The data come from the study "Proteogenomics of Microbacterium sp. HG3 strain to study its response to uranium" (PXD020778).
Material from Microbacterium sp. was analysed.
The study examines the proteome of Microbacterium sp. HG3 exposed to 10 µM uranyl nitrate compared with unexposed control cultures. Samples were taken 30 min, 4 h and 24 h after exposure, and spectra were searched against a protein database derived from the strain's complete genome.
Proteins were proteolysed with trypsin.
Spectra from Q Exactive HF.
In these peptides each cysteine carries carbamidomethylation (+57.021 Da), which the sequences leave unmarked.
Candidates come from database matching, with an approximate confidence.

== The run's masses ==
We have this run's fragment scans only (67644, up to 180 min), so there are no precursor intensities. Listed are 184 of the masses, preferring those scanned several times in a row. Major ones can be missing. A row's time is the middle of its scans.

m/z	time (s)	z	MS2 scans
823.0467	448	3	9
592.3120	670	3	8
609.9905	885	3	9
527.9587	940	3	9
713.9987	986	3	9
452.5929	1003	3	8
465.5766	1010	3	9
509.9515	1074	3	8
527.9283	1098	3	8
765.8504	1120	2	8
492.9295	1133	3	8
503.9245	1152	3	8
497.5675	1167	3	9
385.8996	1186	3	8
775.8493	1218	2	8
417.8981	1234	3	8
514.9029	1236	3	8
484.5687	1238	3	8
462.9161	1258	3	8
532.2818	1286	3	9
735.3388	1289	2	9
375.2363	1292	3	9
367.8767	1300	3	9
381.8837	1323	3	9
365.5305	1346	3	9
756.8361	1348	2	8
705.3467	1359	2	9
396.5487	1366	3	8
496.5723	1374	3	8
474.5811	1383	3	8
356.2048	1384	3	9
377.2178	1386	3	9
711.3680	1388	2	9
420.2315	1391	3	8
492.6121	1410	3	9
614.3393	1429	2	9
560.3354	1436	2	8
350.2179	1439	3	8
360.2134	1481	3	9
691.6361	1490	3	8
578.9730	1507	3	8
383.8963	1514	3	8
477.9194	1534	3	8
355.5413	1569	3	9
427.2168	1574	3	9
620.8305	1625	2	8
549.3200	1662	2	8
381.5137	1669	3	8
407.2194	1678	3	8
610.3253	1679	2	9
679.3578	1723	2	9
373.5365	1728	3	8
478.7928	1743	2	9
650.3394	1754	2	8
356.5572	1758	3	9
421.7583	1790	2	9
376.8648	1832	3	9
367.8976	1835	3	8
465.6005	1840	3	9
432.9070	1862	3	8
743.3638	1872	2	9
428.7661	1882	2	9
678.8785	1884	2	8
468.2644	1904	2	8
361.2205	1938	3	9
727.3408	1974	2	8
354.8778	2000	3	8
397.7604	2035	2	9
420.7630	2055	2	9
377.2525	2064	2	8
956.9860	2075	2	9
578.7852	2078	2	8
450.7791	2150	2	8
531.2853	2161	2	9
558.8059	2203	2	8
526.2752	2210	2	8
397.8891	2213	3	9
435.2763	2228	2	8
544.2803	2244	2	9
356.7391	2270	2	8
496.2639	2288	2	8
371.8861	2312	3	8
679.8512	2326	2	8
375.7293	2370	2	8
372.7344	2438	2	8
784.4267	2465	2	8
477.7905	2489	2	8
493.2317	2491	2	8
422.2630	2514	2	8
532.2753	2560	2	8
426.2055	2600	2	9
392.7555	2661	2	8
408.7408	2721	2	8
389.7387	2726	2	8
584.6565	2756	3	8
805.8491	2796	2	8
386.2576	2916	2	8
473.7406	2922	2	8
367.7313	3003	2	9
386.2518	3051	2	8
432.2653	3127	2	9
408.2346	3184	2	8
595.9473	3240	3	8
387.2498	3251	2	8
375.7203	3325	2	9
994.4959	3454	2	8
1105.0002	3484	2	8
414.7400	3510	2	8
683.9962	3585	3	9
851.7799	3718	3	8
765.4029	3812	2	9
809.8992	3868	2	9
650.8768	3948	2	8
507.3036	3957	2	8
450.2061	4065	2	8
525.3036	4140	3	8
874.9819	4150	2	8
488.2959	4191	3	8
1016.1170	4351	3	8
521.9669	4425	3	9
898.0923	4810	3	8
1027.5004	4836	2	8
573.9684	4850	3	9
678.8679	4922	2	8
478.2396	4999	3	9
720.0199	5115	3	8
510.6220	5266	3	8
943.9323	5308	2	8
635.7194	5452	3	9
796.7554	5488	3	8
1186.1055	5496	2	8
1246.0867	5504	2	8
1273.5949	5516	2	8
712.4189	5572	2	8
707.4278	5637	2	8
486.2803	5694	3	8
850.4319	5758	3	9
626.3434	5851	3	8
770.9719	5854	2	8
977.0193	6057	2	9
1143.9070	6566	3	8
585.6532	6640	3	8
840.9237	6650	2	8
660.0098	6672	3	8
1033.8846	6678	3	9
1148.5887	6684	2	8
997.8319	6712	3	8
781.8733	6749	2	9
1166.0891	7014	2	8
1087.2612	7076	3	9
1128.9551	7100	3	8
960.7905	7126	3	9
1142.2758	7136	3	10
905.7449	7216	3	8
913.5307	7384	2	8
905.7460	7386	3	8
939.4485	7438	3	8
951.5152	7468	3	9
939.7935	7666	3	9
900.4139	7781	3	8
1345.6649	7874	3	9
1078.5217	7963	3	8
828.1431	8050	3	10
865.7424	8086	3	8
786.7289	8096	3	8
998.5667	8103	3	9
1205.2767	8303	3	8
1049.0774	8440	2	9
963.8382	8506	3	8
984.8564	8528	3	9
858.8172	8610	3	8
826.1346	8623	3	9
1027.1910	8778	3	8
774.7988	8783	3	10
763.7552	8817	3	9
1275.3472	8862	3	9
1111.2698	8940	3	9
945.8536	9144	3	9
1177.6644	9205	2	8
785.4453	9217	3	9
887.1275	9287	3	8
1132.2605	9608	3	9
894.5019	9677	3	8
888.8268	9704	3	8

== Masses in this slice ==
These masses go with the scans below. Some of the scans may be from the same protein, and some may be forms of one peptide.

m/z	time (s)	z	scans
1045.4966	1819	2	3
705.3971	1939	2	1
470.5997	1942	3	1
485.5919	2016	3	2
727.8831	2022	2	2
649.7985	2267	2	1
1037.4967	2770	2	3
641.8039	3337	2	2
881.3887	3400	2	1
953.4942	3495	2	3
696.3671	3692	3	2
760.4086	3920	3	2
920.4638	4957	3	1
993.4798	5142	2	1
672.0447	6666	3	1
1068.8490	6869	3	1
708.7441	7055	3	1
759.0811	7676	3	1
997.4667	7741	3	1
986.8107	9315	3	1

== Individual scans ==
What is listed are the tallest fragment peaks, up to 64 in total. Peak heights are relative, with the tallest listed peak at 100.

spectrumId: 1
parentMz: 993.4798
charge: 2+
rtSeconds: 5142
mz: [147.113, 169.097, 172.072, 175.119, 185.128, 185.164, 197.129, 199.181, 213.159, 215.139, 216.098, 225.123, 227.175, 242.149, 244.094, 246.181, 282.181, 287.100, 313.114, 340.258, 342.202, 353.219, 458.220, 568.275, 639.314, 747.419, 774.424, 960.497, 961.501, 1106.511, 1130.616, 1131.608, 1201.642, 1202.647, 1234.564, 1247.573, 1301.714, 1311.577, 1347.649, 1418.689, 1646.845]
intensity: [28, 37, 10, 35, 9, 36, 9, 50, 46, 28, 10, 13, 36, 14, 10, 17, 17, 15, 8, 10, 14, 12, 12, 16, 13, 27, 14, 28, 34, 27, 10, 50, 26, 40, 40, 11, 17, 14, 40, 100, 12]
Ions assigned: 172.072 = b2; 175.119 = y1; 282.181 = PAI internal; 287.100 = b3; 353.219 = PAIA internal; 568.275 = b6; 639.314 = b7; 747.419 = y7; 1106.511 = y10; 1234.564 = y11; 1347.649 = y12; 1418.689 = y13
Call: NGDPAIALQDEDSVIAAMR
Confidence in the match: very likely, 90%

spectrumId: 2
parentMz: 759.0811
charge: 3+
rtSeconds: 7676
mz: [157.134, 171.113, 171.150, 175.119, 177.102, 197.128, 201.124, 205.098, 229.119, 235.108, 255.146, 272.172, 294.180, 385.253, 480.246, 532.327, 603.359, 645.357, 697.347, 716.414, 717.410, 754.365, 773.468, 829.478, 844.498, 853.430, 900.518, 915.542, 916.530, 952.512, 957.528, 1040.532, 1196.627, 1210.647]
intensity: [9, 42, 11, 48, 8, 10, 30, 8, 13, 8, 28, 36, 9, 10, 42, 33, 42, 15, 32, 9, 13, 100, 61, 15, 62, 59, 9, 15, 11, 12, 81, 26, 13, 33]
Ions assigned: 175.119 = y1; 201.124 = a2; 229.119 = b2; 697.347 = y6; 754.365 = y7; 853.430 = y8; 952.512 = y9; 1040.532 = b10; 1210.647 = b12
Call: DIAAAVDRVEVAIVVGGGNFFR
Confidence in the match: very likely, 90%

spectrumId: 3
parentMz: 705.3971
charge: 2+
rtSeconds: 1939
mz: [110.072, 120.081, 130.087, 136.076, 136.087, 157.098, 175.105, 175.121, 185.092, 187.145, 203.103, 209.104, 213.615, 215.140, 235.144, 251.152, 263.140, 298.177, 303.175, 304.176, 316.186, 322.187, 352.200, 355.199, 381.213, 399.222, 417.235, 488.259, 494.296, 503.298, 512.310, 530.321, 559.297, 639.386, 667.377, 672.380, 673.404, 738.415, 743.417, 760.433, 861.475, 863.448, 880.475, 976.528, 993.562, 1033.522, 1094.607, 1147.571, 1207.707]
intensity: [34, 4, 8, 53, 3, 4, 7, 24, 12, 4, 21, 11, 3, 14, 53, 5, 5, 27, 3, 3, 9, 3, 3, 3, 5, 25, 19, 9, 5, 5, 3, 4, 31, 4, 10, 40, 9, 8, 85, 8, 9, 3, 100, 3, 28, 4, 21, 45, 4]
Ions assigned: 110.072 = imm H; 175.105 = a2; 175.121 = y1; 185.092 = b2-18; 187.145 = TL-28 internal; 203.103 = b2; 209.104 = HA internal; 215.140 = TL internal; 251.152 = LH internal; 298.177 = b3-18; 303.175 = y2; 316.186 = b3; 322.187 = LHA internal; 352.200 = TLH internal; 399.222 = b4-18; 417.235 = b4; 488.259 = y4; 512.310 = b5-18; 530.321 = b5; 559.297 = y5; 639.386 = a6; 667.377 = b6; 672.380 = y6; 738.415 = b7; 743.417 = y7; 863.448 = y8-17; 880.475 = y8; 976.528 = y9-17; 993.562 = y9; 1094.607 = y10; 1207.707 = y11
Call: TTLTLHAIANAQR
Confidence in the match: near certain, 99%

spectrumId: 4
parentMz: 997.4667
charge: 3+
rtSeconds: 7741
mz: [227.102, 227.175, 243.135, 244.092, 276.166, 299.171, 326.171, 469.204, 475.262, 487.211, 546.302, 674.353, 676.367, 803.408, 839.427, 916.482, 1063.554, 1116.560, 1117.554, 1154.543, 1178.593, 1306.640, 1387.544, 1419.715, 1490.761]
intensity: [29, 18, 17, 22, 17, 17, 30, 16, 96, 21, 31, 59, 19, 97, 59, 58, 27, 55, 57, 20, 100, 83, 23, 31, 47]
Ions assigned: 243.135 = LE internal; 244.092 = QD internal; 276.166 = y2; 475.262 = y5; 546.302 = y6; 674.353 = y7; 803.408 = y8; 916.482 = y9; 1063.554 = y10; 1178.593 = y11; 1306.640 = y12; 1387.544 = b13; 1419.715 = y13; 1490.761 = y14
Call: ADYM(ox)GMLGTVMNSLALQDFLEQAGAATR
Confidence in the match: long shot, 35%
Lower-ranked matches: ADYMGM(ox)LGTVMNSLALQDFLEQAGAATR - long shot, 30%; ADYMGMLGTVM(ox)NSLALQDFLEQAGAATR - long shot, 20%
Same sequence; the site is what is uncertain.

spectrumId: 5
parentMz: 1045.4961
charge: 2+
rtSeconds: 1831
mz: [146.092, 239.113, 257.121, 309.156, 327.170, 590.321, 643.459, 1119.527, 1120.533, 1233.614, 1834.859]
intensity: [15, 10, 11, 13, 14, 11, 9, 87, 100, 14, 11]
Ions assigned: 239.113 = b2-18; 257.121 = b2; 590.321 = y5; 1119.527 = y10; 1120.533 = y10 13C
Call: QQPTQM(ox)QLPSTEDVNTTR
Confidence in the match: toss-up, 60%

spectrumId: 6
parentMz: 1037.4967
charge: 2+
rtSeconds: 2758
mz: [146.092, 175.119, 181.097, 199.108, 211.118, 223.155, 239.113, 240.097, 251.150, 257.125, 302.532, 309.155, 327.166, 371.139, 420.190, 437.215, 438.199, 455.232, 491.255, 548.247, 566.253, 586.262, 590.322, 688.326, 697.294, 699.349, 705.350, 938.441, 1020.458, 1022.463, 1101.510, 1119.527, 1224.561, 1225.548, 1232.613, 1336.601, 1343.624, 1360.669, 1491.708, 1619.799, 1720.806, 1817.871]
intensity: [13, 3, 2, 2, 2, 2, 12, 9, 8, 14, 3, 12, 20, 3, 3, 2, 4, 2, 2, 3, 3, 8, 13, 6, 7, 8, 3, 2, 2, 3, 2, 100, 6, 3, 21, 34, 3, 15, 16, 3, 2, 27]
Ions assigned: 175.119 = y1; 181.097 = PT-18 internal; 199.108 = PT internal; 239.113 = b2-18; 240.097 = b2-17; 257.125 = b2; 309.155 = QPT-18 internal; 327.166 = QPT internal; 437.215 = b4-18; 438.199 = b4-17; 455.232 = b4; 491.255 = y4; 566.253 = b5-17; 586.262 = PTQMQ internal; 590.322 = y5; 688.326 = y6-17; 697.294 = b6-17; 699.349 = PTQMQL internal; 705.350 = y6; 938.441 = b8-17; 1022.463 = y9; 1101.510 = y10-18; 1119.527 = y10; 1232.613 = y11; 1343.624 = y12-17; 1360.669 = y12; 1491.708 = y13; 1720.806 = y15; 1817.871 = y16
Call: QQPTQMQLPSTEDVNTTR
Confidence in the match: near certain, 99%

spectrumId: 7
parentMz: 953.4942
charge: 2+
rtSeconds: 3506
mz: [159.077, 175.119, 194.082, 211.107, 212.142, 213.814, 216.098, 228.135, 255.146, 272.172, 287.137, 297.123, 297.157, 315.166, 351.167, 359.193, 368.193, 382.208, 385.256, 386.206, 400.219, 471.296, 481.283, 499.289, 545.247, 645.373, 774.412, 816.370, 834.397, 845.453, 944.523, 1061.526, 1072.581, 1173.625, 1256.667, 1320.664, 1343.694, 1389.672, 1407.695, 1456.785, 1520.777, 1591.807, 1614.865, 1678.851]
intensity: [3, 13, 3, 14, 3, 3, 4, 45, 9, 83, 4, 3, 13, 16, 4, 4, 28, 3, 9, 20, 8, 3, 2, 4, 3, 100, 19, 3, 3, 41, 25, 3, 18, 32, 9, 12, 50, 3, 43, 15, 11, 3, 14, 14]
Ions assigned: 159.077 = SA internal; 175.119 = y1; 211.107 = b2-17; 216.098 = QS internal; 228.135 = b2; 255.146 = y2-17; 272.172 = y2; 287.137 = QSA internal; 297.157 = b3-18; 315.166 = b3; 359.193 = SAIS internal; 368.193 = b4-18; 385.256 = y3; 386.206 = b4; 400.219 = QSAI internal; 471.296 = a5; 499.289 = b5; 645.373 = y5; 774.412 = y6; 834.397 = b8; 845.453 = y7; 944.523 = y8; 1061.526 = b10; 1072.581 = y9; 1173.625 = y10; 1256.667 = y11-64; 1320.664 = y11; 1343.694 = y12-64; 1407.695 = y12; 1456.785 = y13-64; 1520.777 = y13; 1591.807 = y14; 1678.851 = y15
Call: VQSAISM(ox)TQVAEPYIPR
Confidence in the match: near certain, 99%

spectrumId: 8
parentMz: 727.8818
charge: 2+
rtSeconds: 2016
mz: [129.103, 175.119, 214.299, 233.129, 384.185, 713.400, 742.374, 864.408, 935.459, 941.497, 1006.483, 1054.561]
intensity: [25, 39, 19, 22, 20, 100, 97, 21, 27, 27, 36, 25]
Ions assigned: 175.119 = y1; 384.185 = y3-17; 713.400 = y6; 742.374 = b6; 941.497 = y8; 1054.561 = b9
Call: LRDEIDQALPER
Confidence in the match: very likely, 90%

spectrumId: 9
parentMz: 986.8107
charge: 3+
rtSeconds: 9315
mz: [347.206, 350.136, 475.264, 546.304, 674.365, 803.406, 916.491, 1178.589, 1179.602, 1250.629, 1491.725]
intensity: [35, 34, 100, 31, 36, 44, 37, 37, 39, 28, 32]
Ions assigned: 347.206 = y3; 350.136 = b3; 475.264 = y5; 546.304 = y6; 674.365 = y7; 803.406 = y8; 916.491 = y9; 1178.589 = y11; 1179.602 = y11 13C
Call: ADYMGMLGTVMNALALQDFLEQAGAATR
Confidence in the match: very likely, 90%

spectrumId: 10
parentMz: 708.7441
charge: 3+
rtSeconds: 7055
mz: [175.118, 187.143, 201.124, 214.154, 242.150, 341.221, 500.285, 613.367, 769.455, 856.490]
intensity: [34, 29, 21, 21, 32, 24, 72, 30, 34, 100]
Ions assigned: 175.118 = y1; 201.124 = VT internal; 214.154 = a2; 242.150 = b2; 341.221 = b3; 500.285 = y4; 613.367 = y5; 769.455 = y7; 856.490 = y8
Call: QLVLGGSEVTGLLSGVLPEVR isolated at M+1
Confidence in the match: very likely, 90%

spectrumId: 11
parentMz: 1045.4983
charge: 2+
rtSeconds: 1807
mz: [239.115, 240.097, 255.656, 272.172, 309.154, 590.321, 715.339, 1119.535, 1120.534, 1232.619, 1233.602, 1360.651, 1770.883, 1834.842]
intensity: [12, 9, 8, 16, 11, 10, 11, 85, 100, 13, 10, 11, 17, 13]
Compared with scan 6, this peptide measures about 16.00 Da heavier. Recurring here: that scan's y5, y10, y11 and y12.
Ions assigned: 239.115 = b2-18; 240.097 = b2-17; 590.321 = y5; 715.339 = PTQM(ox)QL internal; 1119.535 = y10; 1120.534 = y10 13C; 1232.619 = y11; 1360.651 = y12
Call: QQPTQM(ox)QLPSTEDVNTTR
Confidence in the match: toss-up, 60%

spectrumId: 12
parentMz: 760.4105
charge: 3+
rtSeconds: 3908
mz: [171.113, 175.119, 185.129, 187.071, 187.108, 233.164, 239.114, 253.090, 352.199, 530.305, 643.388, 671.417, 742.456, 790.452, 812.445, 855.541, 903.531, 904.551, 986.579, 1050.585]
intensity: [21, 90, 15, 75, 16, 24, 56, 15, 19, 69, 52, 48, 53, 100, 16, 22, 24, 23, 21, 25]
Ions assigned: 171.113 = GL internal; 175.119 = y1; 530.305 = y4; 643.388 = y5; 790.452 = y6; 903.531 = y7; 986.579 = y8-64; 1050.585 = y8
Call: KLTGGLNQTNTTM(ox)IFINQLR
Confidence in the match: very likely, 90%

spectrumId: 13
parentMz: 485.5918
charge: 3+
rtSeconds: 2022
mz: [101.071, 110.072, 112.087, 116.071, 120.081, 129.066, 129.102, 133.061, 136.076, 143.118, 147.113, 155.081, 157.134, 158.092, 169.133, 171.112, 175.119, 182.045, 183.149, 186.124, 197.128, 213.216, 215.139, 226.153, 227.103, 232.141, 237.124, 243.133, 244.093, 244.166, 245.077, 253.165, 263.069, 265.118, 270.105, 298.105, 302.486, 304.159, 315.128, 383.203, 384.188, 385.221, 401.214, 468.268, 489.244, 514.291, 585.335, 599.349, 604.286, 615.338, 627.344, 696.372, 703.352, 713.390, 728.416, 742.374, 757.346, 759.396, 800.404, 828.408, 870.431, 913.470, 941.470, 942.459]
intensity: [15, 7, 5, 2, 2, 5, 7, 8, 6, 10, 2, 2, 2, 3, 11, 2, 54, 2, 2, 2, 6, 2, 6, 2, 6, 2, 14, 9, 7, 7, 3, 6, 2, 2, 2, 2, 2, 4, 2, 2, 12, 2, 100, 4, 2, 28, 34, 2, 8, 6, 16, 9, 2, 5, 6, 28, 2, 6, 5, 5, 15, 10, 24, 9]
The same neutral mass as scan 8, in a different charge state and at about the same time. Shared peaks include that scan's b6, y1 and y6.
Ions assigned: 101.071 = imm Q; 112.087 = imm R-17; 158.092 = y1-17; 175.119 = y1; 215.139 = EI-28 internal; 227.103 = PE internal; 243.133 = EI internal; 244.093 = DQ internal; 245.077 = DE internal; 253.165 = b2-17; 304.159 = y2; 315.128 = DQA internal; 383.203 = y3-18; 384.188 = y3-17; 385.221 = b3; 401.214 = y3; 514.291 = y4; 585.335 = y5; 599.349 = a5; 627.344 = b5; 696.372 = y6-17; 713.390 = y6; 742.374 = b6; 828.408 = y7; 870.431 = b7; 913.470 = a8; 941.470 = b8
Call: LRDEIDQALPER
Confidence in the match: near certain, 99%

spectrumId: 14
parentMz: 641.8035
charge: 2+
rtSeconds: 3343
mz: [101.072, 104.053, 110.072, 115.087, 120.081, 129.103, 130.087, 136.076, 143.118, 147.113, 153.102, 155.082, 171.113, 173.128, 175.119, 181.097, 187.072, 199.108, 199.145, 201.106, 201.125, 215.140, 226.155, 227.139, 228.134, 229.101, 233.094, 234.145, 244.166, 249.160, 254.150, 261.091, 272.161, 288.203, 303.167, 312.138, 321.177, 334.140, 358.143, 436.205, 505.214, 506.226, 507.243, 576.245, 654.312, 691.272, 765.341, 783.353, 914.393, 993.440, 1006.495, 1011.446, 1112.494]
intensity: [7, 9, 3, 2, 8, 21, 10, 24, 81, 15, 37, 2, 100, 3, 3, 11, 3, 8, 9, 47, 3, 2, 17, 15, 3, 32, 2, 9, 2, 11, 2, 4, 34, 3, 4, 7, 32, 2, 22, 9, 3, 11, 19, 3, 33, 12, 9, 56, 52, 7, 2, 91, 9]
Ions assigned: 104.053 = imm M; 120.081 = imm F; 129.103 = y1-18; 130.087 = y1-17; 143.118 = a2; 147.113 = y1; 153.102 = b2-18; 171.113 = b2; 181.097 = TP-18 internal; 187.072 = AD internal; 199.108 = TP internal; 201.106 = PM-28 internal; 215.140 = LT internal; 229.101 = PM internal; 233.094 = ME-28 internal; 234.145 = y2; 244.166 = a3; 254.150 = b3-18; 261.091 = ME internal; 272.161 = b3; 303.167 = y3-18; 321.177 = y3; 334.140 = FAD internal; 358.143 = PME internal; 436.205 = y4; 505.214 = PMEF internal; 506.226 = y9^2; 507.243 = y5; 576.245 = PMEFA internal; 654.312 = y6; 691.272 = PMEFAD internal; 765.341 = y7-18; 783.353 = y7; 914.393 = y8; 993.440 = y9-18; 1011.446 = y9; 1112.494 = y10
Call: GLTPMEFADSSK
Confidence in the match: near certain, 99%

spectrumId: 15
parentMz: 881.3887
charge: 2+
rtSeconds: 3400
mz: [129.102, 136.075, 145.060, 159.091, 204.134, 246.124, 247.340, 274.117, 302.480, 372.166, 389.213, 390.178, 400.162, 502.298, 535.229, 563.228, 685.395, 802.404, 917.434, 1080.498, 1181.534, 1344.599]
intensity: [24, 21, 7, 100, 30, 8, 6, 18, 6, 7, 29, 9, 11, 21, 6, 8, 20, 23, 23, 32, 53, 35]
Ions assigned: 129.102 = y1-18; 136.075 = imm Y; 145.060 = b2; 159.091 = imm W; 204.134 = y2; 246.124 = SW-28 internal; 274.117 = SW internal; 389.213 = y4; 400.162 = b4-18; 502.298 = y5; 563.228 = b5-18; 802.404 = y8; 917.434 = y9; 1080.498 = y10; 1181.534 = y11; 1344.599 = y12
Call: SGSWYTYDGDQLGQGK
Confidence in the match: near certain, 99%

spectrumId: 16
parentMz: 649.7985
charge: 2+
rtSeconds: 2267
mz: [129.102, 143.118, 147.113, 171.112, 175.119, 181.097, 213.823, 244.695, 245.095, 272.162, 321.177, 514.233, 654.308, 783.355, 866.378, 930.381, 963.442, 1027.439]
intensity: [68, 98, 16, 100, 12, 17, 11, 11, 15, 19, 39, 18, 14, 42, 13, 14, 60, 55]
Relative to scan 14, this peptide measures about 15.99 Da heavier. Shared peaks include scan 14's b2, b3, y1, y3, y6 and y7. Moved by the same mass: scan 14's y8 to 930.381, y9 to 1027.439.
Ions assigned: 129.102 = y1-18; 143.118 = a2; 147.113 = y1; 171.112 = b2; 245.095 = PM(ox) internal; 272.162 = b3; 321.177 = y3; 654.308 = y6; 783.355 = y7; 930.381 = y8; 963.442 = y9-64; 1027.439 = y9
Call: GLTPM(ox)EFADSSK
Confidence in the match: near certain, 99%

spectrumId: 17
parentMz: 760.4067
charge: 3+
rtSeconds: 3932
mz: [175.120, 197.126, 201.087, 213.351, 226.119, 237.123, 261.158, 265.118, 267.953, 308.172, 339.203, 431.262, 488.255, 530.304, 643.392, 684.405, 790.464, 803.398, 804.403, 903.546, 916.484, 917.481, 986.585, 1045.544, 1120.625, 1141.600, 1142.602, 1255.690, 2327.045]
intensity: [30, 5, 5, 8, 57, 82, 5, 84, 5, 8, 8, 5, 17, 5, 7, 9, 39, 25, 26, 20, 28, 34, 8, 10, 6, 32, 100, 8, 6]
Same precursor as scan 12 and at about the same time. The peaks in common include scan 12's y1, y4, y5, y6 and y7.
Ions assigned: 175.120 = y1; 530.304 = y4; 643.392 = y5; 684.405 = b7; 790.464 = y6; 903.546 = y7; 986.585 = y8-64
Call: KLTGGLNQTNTTM(ox)IFINQLR
Confidence in the match: very likely, 90%

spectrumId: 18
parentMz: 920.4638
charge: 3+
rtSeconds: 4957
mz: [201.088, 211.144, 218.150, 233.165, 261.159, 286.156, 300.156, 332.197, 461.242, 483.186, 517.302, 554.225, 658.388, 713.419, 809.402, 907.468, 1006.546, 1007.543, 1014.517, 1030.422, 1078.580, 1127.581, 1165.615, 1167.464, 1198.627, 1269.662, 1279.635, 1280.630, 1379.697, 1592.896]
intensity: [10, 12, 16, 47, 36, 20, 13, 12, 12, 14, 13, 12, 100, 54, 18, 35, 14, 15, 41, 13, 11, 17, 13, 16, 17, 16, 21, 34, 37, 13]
Ions assigned: 218.150 = y2; 300.156 = IAD internal; 483.186 = b4; 517.302 = y5; 554.225 = b5; 713.419 = y7; 1014.517 = y10; 1030.422 = b9; 1127.581 = y11; 1167.464 = b10; 1198.627 = y12; 1269.662 = y13; 1592.896 = y16
Call: DETHAYSPEHPLLAAIADDPVLADAK
Confidence in the match: very likely, 90%

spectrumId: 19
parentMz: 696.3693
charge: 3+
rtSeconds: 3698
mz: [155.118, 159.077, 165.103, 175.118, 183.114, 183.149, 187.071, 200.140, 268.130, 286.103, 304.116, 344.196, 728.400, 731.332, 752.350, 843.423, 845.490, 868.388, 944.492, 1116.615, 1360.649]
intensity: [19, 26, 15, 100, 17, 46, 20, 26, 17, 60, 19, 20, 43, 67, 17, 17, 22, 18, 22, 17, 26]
Ions assigned: 159.077 = AS internal; 175.118 = y1; 183.114 = b2-17; 187.071 = AD internal; 200.140 = b2; 728.400 = b8; 843.423 = b9; 845.490 = y7; 944.492 = y18^2; 1116.615 = y9
Call: KASAADALDAGDRPLFEALR
Confidence in the match: very likely, 90%

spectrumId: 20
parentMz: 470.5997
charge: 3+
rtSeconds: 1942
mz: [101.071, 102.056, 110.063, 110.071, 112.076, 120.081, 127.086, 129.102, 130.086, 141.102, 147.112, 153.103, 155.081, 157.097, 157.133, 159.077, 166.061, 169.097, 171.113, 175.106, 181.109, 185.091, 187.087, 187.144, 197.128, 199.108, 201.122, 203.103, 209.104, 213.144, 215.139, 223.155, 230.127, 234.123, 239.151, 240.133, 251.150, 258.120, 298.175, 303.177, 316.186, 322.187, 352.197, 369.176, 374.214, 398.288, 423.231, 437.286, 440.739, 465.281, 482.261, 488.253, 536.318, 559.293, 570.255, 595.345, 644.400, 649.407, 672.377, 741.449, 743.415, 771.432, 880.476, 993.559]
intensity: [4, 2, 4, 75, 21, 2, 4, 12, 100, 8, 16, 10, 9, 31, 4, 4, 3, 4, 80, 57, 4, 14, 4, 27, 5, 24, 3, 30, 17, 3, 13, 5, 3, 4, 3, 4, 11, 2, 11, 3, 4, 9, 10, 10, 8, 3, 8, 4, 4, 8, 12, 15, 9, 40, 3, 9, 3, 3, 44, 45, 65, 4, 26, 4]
Same neutral mass as scan 3, in a different charge state and at about the same time. The peaks in common include that scan's b3, y2, y4, y5, y6, y7, y8 and y9.
Ions assigned: 101.071 = imm Q; 110.071 = imm H; 175.106 = a2; 181.109 = HA-28 internal; 185.091 = b2-18; 187.144 = TL-28 internal; 197.128 = TL-18 internal; 203.103 = b2; 209.104 = HA internal; 215.139 = TL internal; 223.155 = LH-28 internal; 251.150 = LH internal; 298.175 = b3-18; 303.177 = y2; 316.186 = b3; 322.187 = LHA internal; 352.197 = TLH internal; 374.214 = y3; 423.231 = TLHA internal; 440.739 = y8^2; 465.281 = LTLH internal; 488.253 = y4; 559.293 = y5; 595.345 = y11-18^2; 672.377 = y6; 743.415 = y7; 880.476 = y8; 993.559 = y9
Call: TTLTLHAIANAQR
Confidence in the match: near certain, 99%

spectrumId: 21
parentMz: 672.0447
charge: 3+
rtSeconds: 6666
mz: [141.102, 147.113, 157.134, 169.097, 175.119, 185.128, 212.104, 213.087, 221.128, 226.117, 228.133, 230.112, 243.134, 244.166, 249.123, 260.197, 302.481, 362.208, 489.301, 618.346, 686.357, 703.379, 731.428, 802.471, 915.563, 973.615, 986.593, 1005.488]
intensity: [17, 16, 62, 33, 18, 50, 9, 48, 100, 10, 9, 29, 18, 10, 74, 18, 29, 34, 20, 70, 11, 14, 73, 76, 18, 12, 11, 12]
Ions assigned: 147.113 = y1; 157.134 = IA-28 internal; 185.128 = IA internal; 212.104 = NP internal; 213.087 = PD internal; 221.128 = a2; 228.133 = LN internal; 230.112 = TQ internal; 243.134 = IE internal; 249.123 = b2; 260.197 = y2; 362.208 = b3; 489.301 = y4; 618.346 = y5; 686.357 = b6-17; 703.379 = b6; 731.428 = y6; 802.471 = y7; 986.593 = y9
Call: TFLLNNPDIALAIETQIK
Confidence in the match: near certain, 99%

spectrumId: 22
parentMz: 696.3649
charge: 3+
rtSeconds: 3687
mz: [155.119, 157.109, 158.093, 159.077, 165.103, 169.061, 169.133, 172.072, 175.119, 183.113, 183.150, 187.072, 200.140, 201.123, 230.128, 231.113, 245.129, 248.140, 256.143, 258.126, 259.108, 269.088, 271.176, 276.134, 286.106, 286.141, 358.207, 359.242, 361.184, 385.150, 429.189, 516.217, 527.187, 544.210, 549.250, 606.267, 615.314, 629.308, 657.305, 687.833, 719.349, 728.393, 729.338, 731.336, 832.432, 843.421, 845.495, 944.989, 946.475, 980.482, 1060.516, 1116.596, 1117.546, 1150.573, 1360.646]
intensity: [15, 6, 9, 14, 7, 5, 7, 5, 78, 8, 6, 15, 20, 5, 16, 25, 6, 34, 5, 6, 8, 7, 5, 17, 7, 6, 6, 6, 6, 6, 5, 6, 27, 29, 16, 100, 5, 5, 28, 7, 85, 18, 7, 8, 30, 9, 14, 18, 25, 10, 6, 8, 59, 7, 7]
Same precursor as scan 19 and at about the same time. Shared peaks include that scan's b2, b8, b9, y1, y7 and y9.
Ions assigned: 157.109 = y1-18; 158.093 = y1-17; 175.119 = y1; 183.113 = b2-17; 200.140 = b2; 271.176 = y2-17; 358.207 = b4; 359.242 = y3; 615.314 = b7; 728.393 = b8; 843.421 = b9; 845.495 = y7; 1116.596 = y9
Call: KASAADALDAGDRPLFEALR
Confidence in the match: very likely, 90%

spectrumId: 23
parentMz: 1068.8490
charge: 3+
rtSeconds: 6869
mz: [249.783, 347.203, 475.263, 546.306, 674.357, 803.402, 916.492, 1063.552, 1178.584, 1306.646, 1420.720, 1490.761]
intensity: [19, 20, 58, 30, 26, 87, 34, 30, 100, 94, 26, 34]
Ions assigned: 347.203 = y3; 475.263 = y5; 546.306 = y6; 674.357 = y7; 803.402 = y8; 916.492 = y9; 1063.552 = y10; 1178.584 = y11; 1306.646 = y12; 1490.761 = y14
Call: GRADYMGMLGTVM(ox)NSLALQDFLEQAGAATR isolated at M+1
Confidence in the match: long shot, 35%
Lower-ranked matches: GRADYMGM(ox)LGTVMNSLALQDFLEQAGAATR isolated at M+1 - long shot, 30%; GRADYM(ox)GMLGTVMNSLALQDFLEQAGAATR isolated at M+1 - long shot, 25%
Same sequence; the site is what is uncertain.

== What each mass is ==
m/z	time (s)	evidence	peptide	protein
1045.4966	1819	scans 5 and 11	QQPTQM(ox)QLPSTEDVNTTR (uncertain)	-
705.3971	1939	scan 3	TTLTLHAIANAQR	recA
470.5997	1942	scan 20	TTLTLHAIANAQR	recA
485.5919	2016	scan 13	LRDEIDQALPER	-
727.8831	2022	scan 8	LRDEIDQALPER	-
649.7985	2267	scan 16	GLTPM(ox)EFADSSK	-
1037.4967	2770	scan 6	QQPTQMQLPSTEDVNTTR	-
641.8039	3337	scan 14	GLTPMEFADSSK	-
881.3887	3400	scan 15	SGSWYTYDGDQLGQGK	recA
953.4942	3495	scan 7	VQSAISM(ox)TQVAEPYIPR	pyrH
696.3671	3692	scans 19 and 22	KASAADALDAGDRPLFEALR	-
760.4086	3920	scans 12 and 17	KLTGGLNQTNTTM(ox)IFINQLR	recA
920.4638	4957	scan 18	DETHAYSPEHPLLAAIADDPVLADAK	-
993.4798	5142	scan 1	NGDPAIALQDEDSVIAAMR	-
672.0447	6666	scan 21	TFLLNNPDIALAIETQIK	recA
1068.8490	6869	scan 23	GRADYMGMLGTVM(ox)NSLALQDFLEQAGAATR isolated at M+1 (site uncertain)	a variant or close relative of pyrH
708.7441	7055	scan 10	QLVLGGSEVTGLLSGVLPEVR isolated at M+1	-
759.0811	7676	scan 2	DIAAAVDRVEVAIVVGGGNFFR	pyrH
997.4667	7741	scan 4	ADYM(ox)GMLGTVMNSLALQDFLEQAGAATR (site uncertain)	a variant or close relative of pyrH
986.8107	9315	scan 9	ADYMGMLGTVMNALALQDFLEQAGAATR	pyrH

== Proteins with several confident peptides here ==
- Scans 2, 4, 7, 9 and 23: 5 peptides of UMP kinase (pyrH, A0ACD4B1L8, Microbacterium maritypicum) or of its close relatives.
- Scans 3, 12, 15, 17, 20 and 21: 4 peptides of Recombinase RecA (recA, A0ACD4B200, Microbacterium maritypicum). These scans cover residues 74-86, 178-197, 288-303 and 308-325 of its 349 residues.